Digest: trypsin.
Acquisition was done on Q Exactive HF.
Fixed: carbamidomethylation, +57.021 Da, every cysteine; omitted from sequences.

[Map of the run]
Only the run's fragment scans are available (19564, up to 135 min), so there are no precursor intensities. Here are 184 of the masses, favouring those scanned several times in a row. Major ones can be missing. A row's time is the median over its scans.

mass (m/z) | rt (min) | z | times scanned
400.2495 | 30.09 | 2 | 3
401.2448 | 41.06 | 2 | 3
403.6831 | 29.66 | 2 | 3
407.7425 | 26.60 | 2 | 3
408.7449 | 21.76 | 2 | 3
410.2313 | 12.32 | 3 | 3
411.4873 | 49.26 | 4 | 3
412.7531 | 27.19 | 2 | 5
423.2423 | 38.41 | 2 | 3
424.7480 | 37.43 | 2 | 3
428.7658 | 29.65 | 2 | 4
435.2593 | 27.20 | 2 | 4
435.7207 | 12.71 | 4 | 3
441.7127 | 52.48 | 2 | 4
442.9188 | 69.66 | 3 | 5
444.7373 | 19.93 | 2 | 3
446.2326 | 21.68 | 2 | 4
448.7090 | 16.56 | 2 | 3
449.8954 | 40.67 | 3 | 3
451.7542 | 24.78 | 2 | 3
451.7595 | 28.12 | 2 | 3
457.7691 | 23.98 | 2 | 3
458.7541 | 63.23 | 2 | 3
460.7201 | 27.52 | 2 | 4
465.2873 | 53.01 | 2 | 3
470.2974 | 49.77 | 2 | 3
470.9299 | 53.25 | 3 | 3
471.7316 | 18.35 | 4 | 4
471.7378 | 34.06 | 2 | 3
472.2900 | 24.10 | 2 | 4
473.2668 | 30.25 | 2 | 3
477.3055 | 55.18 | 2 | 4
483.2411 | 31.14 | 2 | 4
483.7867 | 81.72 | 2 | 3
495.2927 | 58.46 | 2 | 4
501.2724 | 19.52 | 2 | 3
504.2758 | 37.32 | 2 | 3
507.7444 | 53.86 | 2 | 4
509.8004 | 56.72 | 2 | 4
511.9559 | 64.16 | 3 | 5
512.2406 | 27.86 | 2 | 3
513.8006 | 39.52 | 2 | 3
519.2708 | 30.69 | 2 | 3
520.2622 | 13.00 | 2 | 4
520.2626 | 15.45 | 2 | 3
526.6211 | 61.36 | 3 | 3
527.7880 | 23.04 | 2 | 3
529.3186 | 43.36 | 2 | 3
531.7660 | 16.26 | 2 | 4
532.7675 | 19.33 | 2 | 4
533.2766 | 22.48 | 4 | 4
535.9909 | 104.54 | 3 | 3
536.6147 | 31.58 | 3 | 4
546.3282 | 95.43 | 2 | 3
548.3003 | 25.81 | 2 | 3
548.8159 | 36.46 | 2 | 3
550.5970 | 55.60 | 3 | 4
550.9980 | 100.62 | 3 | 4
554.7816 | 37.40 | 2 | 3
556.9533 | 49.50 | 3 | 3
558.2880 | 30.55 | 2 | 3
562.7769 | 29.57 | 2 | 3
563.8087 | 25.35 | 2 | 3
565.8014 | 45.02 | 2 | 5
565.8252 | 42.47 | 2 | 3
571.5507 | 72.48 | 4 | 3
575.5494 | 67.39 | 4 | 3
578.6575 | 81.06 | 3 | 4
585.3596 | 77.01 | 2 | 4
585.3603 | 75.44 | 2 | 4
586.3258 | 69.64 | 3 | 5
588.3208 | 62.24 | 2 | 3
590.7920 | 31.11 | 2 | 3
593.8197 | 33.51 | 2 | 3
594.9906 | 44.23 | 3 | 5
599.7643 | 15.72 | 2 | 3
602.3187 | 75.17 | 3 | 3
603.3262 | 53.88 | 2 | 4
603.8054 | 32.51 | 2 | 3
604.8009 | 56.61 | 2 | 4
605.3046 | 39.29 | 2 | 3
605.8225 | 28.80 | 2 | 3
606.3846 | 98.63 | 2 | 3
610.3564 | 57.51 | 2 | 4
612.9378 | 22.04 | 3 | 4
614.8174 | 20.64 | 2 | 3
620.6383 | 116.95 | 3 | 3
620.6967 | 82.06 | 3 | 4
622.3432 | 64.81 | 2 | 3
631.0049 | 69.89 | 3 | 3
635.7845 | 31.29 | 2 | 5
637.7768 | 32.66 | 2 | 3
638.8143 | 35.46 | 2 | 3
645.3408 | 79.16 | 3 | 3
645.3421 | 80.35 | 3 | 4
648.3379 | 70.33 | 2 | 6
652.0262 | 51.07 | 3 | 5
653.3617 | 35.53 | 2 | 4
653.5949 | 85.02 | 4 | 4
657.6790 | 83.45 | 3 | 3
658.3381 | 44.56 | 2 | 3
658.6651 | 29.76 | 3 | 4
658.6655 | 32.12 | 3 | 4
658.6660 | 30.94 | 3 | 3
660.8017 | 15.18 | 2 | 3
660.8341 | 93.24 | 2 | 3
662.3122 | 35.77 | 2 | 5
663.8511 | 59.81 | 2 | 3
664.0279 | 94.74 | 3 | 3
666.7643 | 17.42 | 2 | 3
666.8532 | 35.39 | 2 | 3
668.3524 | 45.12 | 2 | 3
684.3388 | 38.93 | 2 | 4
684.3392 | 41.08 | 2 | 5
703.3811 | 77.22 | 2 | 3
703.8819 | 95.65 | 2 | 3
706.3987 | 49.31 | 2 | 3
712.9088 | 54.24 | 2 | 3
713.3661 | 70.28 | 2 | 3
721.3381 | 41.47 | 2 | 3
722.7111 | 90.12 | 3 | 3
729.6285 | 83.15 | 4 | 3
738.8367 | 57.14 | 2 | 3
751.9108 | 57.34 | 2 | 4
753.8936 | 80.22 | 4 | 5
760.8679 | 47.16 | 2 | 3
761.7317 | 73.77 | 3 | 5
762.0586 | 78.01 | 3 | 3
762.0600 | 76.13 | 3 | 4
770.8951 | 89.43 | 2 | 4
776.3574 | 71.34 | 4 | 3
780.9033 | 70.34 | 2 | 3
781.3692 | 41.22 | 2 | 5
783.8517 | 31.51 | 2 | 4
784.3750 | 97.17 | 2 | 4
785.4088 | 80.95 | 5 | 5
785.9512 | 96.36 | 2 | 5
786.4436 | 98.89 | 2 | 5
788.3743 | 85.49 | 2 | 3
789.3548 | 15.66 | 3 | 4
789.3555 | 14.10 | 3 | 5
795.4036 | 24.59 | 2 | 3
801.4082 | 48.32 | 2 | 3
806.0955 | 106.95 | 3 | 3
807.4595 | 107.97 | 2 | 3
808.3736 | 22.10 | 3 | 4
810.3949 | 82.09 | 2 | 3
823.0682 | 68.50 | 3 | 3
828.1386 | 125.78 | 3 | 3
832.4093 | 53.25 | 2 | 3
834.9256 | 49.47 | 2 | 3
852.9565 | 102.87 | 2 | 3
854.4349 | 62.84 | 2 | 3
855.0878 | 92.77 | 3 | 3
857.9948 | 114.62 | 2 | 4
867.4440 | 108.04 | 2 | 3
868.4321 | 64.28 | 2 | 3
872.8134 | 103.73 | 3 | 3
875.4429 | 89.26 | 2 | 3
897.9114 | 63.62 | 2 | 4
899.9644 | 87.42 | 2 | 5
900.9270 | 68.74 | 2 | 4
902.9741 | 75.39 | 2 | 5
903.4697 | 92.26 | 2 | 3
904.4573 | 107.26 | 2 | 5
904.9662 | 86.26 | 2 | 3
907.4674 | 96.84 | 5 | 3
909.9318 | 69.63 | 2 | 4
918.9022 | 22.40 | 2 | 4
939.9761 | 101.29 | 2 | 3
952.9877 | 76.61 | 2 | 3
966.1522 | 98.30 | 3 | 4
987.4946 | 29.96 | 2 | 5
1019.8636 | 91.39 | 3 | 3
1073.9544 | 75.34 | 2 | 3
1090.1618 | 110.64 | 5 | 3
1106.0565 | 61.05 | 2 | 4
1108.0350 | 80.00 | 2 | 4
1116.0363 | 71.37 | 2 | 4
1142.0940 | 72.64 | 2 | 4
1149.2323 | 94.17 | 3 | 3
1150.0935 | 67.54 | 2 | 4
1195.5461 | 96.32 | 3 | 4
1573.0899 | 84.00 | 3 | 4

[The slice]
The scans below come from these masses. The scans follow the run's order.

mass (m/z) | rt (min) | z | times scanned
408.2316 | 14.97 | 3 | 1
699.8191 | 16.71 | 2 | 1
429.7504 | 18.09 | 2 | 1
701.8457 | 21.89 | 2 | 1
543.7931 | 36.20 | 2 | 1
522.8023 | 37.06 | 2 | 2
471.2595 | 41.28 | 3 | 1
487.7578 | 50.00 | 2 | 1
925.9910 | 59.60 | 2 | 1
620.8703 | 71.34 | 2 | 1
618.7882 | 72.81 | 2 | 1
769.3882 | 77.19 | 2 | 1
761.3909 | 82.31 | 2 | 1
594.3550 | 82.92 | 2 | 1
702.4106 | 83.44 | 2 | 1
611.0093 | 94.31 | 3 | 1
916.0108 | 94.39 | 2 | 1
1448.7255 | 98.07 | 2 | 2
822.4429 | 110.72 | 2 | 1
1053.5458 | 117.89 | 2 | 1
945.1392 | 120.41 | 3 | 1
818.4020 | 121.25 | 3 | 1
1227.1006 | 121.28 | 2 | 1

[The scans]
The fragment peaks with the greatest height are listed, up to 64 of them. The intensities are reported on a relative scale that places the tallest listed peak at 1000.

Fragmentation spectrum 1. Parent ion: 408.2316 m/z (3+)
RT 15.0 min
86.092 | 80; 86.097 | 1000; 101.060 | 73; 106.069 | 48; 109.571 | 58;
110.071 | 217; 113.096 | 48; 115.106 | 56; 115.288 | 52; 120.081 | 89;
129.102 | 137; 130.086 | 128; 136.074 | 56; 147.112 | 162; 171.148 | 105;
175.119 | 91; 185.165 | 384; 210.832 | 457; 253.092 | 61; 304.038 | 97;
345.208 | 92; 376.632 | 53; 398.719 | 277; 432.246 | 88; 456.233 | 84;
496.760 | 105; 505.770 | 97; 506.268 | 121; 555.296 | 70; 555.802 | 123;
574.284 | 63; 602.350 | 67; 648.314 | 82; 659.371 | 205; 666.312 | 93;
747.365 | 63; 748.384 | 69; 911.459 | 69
Possible peptides:
1. IVVDHGAVSPTK, high
Assignments:
147.11	y1
345.21	y3
432.25	y4
602.35	y6
659.37	y7
398.72	y8 2+
911.46	y9
456.23	y9 2+
505.77	y10 2+
555.30	y11 2+
129.10	y1-H2O
130.09	y1-NH3
496.76	y10-H2O 2+
185.17	a2
253.09	internal-DH
86.10	imm. L/I
110.07	imm. H
506.27	y10 2+ iso1

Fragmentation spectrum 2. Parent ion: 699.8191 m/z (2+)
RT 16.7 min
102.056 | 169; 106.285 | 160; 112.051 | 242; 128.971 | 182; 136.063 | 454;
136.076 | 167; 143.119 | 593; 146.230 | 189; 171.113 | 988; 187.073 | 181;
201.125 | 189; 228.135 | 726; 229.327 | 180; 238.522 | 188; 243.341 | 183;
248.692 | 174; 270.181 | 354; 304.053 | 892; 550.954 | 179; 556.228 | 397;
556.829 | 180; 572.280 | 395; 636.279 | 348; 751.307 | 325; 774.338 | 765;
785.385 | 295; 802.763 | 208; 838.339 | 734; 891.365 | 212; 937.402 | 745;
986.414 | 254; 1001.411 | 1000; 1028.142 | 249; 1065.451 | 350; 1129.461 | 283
Possible peptides:
1. AVVQYSDGEQM(+15.99)R, high
Assignments:
636.28	y5
751.31	y6
838.34	y7
1001.41	y8
1129.46	y9
171.11	b2
270.18	b3
572.28	y5-CH4SO
774.34	y7-CH4SO
937.40	y8-CH4SO
556.23	y9-H2O 2+
143.12	a2
102.06	imm. E
136.08	imm. Y

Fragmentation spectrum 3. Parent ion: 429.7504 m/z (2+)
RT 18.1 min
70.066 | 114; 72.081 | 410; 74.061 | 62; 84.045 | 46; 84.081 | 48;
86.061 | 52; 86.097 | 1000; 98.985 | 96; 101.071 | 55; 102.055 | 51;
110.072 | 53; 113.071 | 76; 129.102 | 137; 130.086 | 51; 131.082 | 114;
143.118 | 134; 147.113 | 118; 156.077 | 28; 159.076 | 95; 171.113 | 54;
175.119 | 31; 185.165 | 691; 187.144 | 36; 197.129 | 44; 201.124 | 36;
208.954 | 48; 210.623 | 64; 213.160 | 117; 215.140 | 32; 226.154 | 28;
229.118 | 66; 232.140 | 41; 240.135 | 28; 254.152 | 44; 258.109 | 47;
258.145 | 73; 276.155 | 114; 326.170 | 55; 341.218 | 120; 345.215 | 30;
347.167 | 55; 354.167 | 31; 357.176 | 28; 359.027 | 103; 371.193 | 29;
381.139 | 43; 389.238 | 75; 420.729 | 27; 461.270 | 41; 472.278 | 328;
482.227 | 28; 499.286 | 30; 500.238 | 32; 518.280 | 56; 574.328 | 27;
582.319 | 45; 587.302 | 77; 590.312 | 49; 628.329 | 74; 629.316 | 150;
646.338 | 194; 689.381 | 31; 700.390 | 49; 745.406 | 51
Possible peptides:
1. LVQELEK, high
Assignments:
147.11	y1
276.16	y2
389.24	y3
518.28	y4
646.34	y5
745.41	y6
213.16	b2
341.22	b3
129.10	y1-H2O
130.09	y1-NH3
258.15	y2-H2O
628.33	y5-H2O
629.32	y5-NH3
185.17	a2
258.11	internal-QE
357.18	internal-VQE
371.19	internal-QEL
72.08	imm. V
84.05	imm. E-H2O
84.08	imm. K-NH3
86.10	imm. L/I
101.07	imm. Q
102.06	imm. E

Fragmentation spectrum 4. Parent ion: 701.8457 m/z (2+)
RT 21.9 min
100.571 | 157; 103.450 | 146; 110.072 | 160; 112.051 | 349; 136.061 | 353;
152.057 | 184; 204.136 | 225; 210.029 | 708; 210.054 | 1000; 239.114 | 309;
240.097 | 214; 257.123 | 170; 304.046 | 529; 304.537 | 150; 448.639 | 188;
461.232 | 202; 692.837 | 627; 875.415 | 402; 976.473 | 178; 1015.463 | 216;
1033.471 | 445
Possible peptides:
1. QQIGTADDIGAEGK, fairly high
Assignments:
204.14	y2
461.23	y5
875.42	y9
976.47	y10
1033.47	y11
257.12	b2
1015.46	y11-H2O
239.11	b2-H2O
240.10	b2-NH3
692.84	prec-H2O 2+

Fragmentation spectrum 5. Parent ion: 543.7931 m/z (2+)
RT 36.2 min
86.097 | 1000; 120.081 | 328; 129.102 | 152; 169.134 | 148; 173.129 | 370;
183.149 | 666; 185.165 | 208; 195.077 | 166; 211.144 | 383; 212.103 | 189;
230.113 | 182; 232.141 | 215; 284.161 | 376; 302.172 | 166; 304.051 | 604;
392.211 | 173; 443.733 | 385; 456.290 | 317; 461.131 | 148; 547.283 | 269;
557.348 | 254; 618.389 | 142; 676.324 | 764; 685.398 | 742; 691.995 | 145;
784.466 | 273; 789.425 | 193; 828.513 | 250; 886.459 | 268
Possible peptides:
1. TVPIESLDGR, high
Assignments:
232.14	y2
547.28	y5
676.32	y6
789.43	y7
886.46	y8
443.73	y8 2+
173.13	a2
86.10	imm. L/I

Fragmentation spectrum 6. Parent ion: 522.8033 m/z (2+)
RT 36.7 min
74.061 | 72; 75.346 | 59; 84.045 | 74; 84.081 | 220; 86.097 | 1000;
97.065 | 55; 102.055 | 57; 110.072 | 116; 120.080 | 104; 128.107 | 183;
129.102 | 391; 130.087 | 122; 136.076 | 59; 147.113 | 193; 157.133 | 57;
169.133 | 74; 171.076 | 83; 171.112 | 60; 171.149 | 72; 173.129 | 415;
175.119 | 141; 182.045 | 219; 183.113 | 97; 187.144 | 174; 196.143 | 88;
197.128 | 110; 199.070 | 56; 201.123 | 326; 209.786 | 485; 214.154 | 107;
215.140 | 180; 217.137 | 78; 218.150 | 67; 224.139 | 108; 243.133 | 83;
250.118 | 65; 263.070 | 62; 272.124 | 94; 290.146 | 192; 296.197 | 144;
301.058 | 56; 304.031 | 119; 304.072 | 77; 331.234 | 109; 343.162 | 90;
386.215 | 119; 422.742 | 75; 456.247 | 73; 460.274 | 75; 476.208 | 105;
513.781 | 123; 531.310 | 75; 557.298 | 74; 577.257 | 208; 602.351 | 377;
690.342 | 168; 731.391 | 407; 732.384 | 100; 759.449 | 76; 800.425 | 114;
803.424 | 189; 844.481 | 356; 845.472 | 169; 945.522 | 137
Possible peptides:
1. VTLEAAEAIK, fairly high
Assignments:
147.11	y1
331.23	y3
460.27	y4
531.31	y5
602.35	y6
731.39	y7
844.48	y8
422.74	y8 2+
945.52	y9
201.12	b2
129.10	y1-H2O
130.09	y1-NH3
183.11	b2-H2O
296.20	b3-H2O
173.13	a2
272.12	internal-EAA
343.16	internal-AAEA
74.06	imm. T
84.05	imm. E-H2O
84.08	imm. K-NH3
86.10	imm. L/I
102.06	imm. E
Further peaks fit a co-eluting peptide: QLLLTADDR/2 at m/z 522.79, with y1 175.12, y2 290.15, y4 476.21, y5 577.26, y6 690.34, y7 803.42

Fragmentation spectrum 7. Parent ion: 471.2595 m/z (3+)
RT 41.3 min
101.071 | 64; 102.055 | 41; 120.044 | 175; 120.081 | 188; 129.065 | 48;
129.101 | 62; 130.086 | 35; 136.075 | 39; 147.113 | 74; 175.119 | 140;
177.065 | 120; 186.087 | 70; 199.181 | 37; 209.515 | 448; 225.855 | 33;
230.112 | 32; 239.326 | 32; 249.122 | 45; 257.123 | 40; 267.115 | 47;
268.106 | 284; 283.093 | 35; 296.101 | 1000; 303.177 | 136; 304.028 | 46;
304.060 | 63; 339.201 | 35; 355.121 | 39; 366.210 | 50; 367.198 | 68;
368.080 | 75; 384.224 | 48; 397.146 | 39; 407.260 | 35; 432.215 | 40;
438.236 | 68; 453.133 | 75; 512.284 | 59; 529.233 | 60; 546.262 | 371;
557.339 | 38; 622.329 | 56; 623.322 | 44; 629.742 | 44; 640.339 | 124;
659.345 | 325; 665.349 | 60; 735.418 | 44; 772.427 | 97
Possible peptides:
1. QAALAGQILNEQR, high
Assignments:
175.12	y1
303.18	y2
432.22	y3
546.26	y4
659.35	y5
772.43	y6
384.22	b4
512.28	b6
640.34	b7
529.23	y4-NH3
366.21	b4-H2O
367.20	b4-NH3
438.24	b5-NH3
622.33	b7-H2O
735.42	b8-H2O
101.07	a1
257.12	internal-AGQ
102.06	imm. E

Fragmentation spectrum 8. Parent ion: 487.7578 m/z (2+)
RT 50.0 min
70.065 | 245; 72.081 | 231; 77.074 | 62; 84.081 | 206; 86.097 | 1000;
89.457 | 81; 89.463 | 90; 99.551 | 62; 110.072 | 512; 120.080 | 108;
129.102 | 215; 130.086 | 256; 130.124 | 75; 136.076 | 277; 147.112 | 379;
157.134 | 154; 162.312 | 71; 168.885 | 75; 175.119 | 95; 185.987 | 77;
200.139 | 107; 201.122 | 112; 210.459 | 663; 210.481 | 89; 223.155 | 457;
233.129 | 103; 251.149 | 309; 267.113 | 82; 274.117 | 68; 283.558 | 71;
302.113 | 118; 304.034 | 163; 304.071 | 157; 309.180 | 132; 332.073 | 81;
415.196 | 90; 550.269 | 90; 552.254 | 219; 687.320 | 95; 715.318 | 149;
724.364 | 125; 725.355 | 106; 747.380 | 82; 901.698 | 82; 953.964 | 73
Possible peptides:
1. HIWDYIK, fairly high
Assignments:
147.11	y1
724.36	y5
251.15	b2
552.25	b4
715.32	b5
129.10	y1-H2O
130.09	y1-NH3
223.16	a2
687.32	a5
274.12	internal-WD-CO
302.11	internal-WD
415.20	internal-IWD
84.08	imm. K-NH3
86.10	imm. L/I
110.07	imm. H
136.08	imm. Y

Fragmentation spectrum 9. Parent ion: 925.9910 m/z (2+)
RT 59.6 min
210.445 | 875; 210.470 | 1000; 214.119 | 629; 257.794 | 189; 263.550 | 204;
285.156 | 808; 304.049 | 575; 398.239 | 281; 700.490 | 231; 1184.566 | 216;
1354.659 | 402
Possible peptides:
1. NVAIVGIDAVQFHEPNK, fairly high
Assignments:
1184.57	y10
214.12	b2
285.16	b3
398.24	b4

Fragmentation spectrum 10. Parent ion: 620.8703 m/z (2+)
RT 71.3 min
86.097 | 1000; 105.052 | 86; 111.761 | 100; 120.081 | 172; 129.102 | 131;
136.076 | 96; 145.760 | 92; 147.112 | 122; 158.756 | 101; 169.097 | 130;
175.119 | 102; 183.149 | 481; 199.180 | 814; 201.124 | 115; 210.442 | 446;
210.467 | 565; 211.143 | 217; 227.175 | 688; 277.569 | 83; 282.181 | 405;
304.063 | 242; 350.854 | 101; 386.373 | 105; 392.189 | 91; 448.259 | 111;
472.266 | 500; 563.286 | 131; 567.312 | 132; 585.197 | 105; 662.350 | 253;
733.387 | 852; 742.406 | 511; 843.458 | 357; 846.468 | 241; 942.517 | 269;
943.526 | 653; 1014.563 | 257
Possible peptides:
1. LLAPIAVDAVMK, high
Assignments:
147.11	y1
448.26	y4
563.29	y5
662.35	y6
733.39	y7
846.47	y8
943.53	y9
472.27	y9 2+
1014.56	y10
227.18	b2
129.10	y1-H2O
199.18	a2
169.10	internal-AP
183.15	internal-PI-CO
211.14	internal-PI
282.18	internal-LAP
567.31	internal-PIAVDA
86.10	imm. L/I

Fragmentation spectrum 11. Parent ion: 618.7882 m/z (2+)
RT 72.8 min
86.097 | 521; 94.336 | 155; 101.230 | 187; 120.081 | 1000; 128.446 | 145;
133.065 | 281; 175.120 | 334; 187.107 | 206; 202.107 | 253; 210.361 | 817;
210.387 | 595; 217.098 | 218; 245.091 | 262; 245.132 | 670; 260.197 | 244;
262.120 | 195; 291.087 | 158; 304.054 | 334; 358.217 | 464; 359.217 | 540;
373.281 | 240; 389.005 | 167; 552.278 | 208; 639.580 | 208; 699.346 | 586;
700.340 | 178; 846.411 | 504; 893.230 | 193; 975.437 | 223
Possible peptides:
1. FNEFFETFR, high
Assignments:
175.12	y1
552.28	y4
699.35	y5
846.41	y6
262.12	b2
245.09	b2-NH3
120.08	imm. F

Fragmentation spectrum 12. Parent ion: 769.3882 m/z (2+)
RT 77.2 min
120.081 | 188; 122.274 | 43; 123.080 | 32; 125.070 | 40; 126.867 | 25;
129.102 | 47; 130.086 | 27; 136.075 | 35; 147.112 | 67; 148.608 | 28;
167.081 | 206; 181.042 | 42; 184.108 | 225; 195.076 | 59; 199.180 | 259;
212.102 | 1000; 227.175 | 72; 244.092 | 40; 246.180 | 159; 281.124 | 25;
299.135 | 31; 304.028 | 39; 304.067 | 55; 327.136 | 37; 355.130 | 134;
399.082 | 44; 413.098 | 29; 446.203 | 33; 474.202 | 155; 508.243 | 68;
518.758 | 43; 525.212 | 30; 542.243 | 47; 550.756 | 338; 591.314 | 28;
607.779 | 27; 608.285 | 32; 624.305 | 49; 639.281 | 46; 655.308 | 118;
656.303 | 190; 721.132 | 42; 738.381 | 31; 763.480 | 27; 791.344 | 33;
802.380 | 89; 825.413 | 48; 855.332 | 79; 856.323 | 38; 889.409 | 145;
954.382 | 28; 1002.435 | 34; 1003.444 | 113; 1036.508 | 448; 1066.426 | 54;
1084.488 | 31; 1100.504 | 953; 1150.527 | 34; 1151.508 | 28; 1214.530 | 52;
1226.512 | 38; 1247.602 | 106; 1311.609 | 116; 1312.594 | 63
Possible peptides:
1. LIPNPNSFFM(+15.99)DVK, high
Assignments:
147.11	y1
246.18	y2
508.24	y4
655.31	y5
802.38	y6
889.41	y7
1003.44	y8
1100.50	y9
550.76	y9 2+
607.78	y10 2+
1311.61	y11
656.30	y11 2+
227.18	b2
129.10	y1-H2O
130.09	y1-NH3
591.31	y5-CH4SO
738.38	y6-CH4SO
825.41	y7-CH4SO
1036.51	y9-CH4SO
518.76	y9-CH4SO 2+
542.24	y9-NH3 2+
1247.60	y11-CH4SO
624.31	y11-CH4SO 2+
199.18	a2
184.11	internal-PN-CO
212.10	internal-PN
281.12	internal-PNS-H2O
299.14	internal-PNS
446.20	internal-PNSF
120.08	imm. F
608.29	y10 2+ iso1

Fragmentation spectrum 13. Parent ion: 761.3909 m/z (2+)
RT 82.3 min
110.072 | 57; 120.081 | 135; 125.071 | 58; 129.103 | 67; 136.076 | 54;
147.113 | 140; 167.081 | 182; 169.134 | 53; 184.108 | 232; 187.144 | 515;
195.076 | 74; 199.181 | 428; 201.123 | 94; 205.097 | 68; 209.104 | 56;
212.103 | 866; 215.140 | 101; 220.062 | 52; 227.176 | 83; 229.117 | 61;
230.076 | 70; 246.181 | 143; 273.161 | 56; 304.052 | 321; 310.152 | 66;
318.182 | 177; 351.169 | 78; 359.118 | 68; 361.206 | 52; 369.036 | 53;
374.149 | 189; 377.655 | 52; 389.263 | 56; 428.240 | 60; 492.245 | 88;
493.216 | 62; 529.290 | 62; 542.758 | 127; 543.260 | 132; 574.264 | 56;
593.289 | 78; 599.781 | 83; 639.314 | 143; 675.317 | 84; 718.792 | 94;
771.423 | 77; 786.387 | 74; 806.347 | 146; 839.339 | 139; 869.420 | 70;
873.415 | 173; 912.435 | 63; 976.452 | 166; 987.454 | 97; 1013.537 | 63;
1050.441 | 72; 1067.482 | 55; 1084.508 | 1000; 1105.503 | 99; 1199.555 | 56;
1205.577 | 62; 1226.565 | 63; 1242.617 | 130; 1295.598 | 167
Relative to scan 12, this peptide measures about 15.99 Da lighter. Shared peaks include that scan's b2, y1 and y2. Moved by the same mass: scan 12's y4 to 492.25, y5 to 639.31, y6 to 786.39, y7 to 873.42, y8 to 987.45.
Possible peptides:
1. LIPNPNSFFMDVK, high
Assignments:
147.11	y1
246.18	y2
361.21	y3
492.25	y4
639.31	y5
786.39	y6
873.42	y7
987.45	y8
1084.51	y9
542.76	y9 2+
599.78	y10 2+
1295.60	y11
227.18	b2
129.10	y1-H2O
1067.48	y9-NH3
199.18	a2
120.08	imm. F
543.26	y9 2+ iso1

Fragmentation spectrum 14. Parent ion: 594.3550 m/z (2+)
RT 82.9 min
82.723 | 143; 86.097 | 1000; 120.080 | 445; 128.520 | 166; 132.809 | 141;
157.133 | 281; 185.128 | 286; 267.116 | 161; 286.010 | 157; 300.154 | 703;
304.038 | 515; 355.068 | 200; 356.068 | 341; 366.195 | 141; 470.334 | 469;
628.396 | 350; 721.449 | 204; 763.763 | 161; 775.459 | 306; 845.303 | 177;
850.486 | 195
Possible peptides:
1. LADLFSAPLLK, high
Assignments:
470.33	y4
628.40	y6
775.46	y7
185.13	b2
300.15	b3
157.13	a2
86.10	imm. L/I
120.08	imm. F

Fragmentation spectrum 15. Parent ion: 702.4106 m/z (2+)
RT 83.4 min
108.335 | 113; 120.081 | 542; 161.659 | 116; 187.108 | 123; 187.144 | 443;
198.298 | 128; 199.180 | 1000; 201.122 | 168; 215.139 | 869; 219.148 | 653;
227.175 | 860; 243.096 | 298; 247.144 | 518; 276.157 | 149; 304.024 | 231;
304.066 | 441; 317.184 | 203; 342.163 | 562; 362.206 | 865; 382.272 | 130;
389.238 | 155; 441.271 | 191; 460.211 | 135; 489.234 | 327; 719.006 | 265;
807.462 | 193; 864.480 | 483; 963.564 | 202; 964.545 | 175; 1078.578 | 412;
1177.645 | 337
Possible peptides:
1. LLVDVGTGFLIEK, high
Assignments:
276.16	y2
389.24	y3
807.46	y7
864.48	y8
1078.58	y10
1177.65	y11
227.18	b2
441.27	b4
199.18	a2
120.08	imm. F

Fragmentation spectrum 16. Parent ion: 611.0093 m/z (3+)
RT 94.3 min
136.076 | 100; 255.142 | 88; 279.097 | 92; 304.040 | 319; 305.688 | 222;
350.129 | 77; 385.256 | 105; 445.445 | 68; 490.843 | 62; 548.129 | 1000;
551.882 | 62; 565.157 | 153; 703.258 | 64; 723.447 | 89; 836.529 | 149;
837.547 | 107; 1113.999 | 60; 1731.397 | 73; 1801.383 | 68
Possible peptides:
1. YDAFLASQVLIPQIPR, fairly high
Assignments:
385.26	y3
305.69	y5 2+
723.45	y6
836.53	y7
279.10	b2
350.13	b3
255.14	y2-NH3
136.08	imm. Y

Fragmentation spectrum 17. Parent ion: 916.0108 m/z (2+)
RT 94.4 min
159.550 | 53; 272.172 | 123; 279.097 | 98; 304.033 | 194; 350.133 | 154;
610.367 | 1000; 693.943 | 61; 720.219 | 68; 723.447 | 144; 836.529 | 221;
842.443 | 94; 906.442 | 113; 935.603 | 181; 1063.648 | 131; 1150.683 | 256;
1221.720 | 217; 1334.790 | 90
The same neutral mass as scan 16, in a different charge state and at about the same time. The peaks in common include that scan's b2, b3, y6 and y7.
Possible peptides:
1. YDAFLASQVLIPQIPR, high
Assignments:
272.17	y2
610.37	y5
723.45	y6
836.53	y7
935.60	y8
1063.65	y9
1150.68	y10
1221.72	y11
1334.79	y12
279.10	b2
350.13	b3

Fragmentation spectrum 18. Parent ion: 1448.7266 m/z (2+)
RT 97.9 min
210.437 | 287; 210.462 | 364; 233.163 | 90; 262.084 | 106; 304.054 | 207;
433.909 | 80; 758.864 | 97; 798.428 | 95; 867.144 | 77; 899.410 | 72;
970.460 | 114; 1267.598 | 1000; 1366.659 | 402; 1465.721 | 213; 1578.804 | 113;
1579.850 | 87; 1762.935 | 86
Possible peptides:
1. NM(+15.99)ITGTSQADVALLVVPAEAGGFEGAFSK, fairly high
Assignments:
899.41	y9
970.46	y10
1267.60	y13
1366.66	y14
1465.72	y15
1578.80	y16
1762.94	y18
262.08	b2

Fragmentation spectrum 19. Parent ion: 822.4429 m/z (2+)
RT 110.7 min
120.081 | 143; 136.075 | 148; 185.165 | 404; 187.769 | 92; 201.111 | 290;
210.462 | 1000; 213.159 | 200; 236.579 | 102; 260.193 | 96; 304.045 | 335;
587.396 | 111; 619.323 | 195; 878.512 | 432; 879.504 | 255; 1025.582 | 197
Possible peptides:
1. LVENYFPVFQFLK, fairly high
Assignments:
260.19	y2
878.51	y7
1025.58	y8
213.16	b2
185.17	a2
619.32	internal-PVFQF
120.08	imm. F
136.08	imm. Y

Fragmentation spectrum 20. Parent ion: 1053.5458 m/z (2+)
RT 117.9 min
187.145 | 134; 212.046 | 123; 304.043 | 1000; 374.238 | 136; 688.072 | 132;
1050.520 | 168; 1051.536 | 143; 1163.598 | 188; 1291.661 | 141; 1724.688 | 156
Possible peptides:
1. TLMELLNQLDGFDELGAVK, low
Assignments:
374.24	y4
1050.52	y10
1163.60	y11
1291.66	y12
187.15	a2

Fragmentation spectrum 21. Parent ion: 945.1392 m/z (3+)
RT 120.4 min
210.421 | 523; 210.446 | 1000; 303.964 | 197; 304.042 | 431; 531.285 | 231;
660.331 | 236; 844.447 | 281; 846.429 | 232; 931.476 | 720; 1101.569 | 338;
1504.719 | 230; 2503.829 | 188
Possible peptides:
1. AFADALTGVVEALAENCGLSAIEEVQR, fairly high
Assignments:
531.29	y4
660.33	y5
844.45	y7
931.48	y8
1101.57	y10
1504.72	y13
846.43	b9

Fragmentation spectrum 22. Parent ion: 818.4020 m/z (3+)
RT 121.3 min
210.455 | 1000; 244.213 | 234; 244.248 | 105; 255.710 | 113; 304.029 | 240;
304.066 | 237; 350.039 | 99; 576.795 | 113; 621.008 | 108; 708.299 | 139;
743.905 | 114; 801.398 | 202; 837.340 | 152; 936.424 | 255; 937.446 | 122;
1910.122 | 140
Possible peptides:
1. ADLLNQVSETVFSLVETTEDDK, low
Assignments:
708.30	y6
837.34	y7
936.42	y8

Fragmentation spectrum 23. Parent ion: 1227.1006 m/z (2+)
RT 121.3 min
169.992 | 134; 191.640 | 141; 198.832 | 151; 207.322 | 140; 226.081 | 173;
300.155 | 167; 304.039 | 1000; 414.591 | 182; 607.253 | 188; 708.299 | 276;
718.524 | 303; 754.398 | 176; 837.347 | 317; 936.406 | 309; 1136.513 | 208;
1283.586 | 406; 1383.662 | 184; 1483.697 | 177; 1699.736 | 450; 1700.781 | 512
Possible peptides:
1. ADLLNQVSETVFSLVETTEDDK, fairly high
Assignments:
607.25	y5
708.30	y6
837.35	y7
936.41	y8
1136.51	y10
1283.59	y11
1483.70	y13
300.16	b3
754.40	b7

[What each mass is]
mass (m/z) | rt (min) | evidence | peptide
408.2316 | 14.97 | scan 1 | IVVDHGAVSPTK
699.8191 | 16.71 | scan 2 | AVVQYSDGEQM(+15.99)R
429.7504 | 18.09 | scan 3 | LVQELEK
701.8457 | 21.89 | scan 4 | QQIGTADDIGAEGK
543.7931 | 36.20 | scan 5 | TVPIESLDGR
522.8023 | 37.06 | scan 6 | VTLEAAEAIK
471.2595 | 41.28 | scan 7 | QAALAGQILNEQR
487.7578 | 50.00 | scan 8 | HIWDYIK
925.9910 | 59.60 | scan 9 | NVAIVGIDAVQFHEPNK
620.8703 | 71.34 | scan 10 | LLAPIAVDAVMK
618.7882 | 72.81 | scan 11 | FNEFFETFR
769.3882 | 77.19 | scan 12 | LIPNPNSFFM(+15.99)DVK
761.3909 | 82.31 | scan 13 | LIPNPNSFFMDVK
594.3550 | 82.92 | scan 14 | LADLFSAPLLK
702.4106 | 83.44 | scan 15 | LLVDVGTGFLIEK
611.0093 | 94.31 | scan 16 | YDAFLASQVLIPQIPR
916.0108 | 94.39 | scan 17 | YDAFLASQVLIPQIPR
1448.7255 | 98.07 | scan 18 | NM(+15.99)ITGTSQADVALLVVPAEAGGFEGAFSK
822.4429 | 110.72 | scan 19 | LVENYFPVFQFLK
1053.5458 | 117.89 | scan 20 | TLMELLNQLDGFDELGAVK (uncertain)
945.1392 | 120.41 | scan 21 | AFADALTGVVEALAENCGLSAIEEVQR
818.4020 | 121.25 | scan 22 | ADLLNQVSETVFSLVETTEDDK (uncertain)
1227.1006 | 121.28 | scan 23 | ADLLNQVSETVFSLVETTEDDK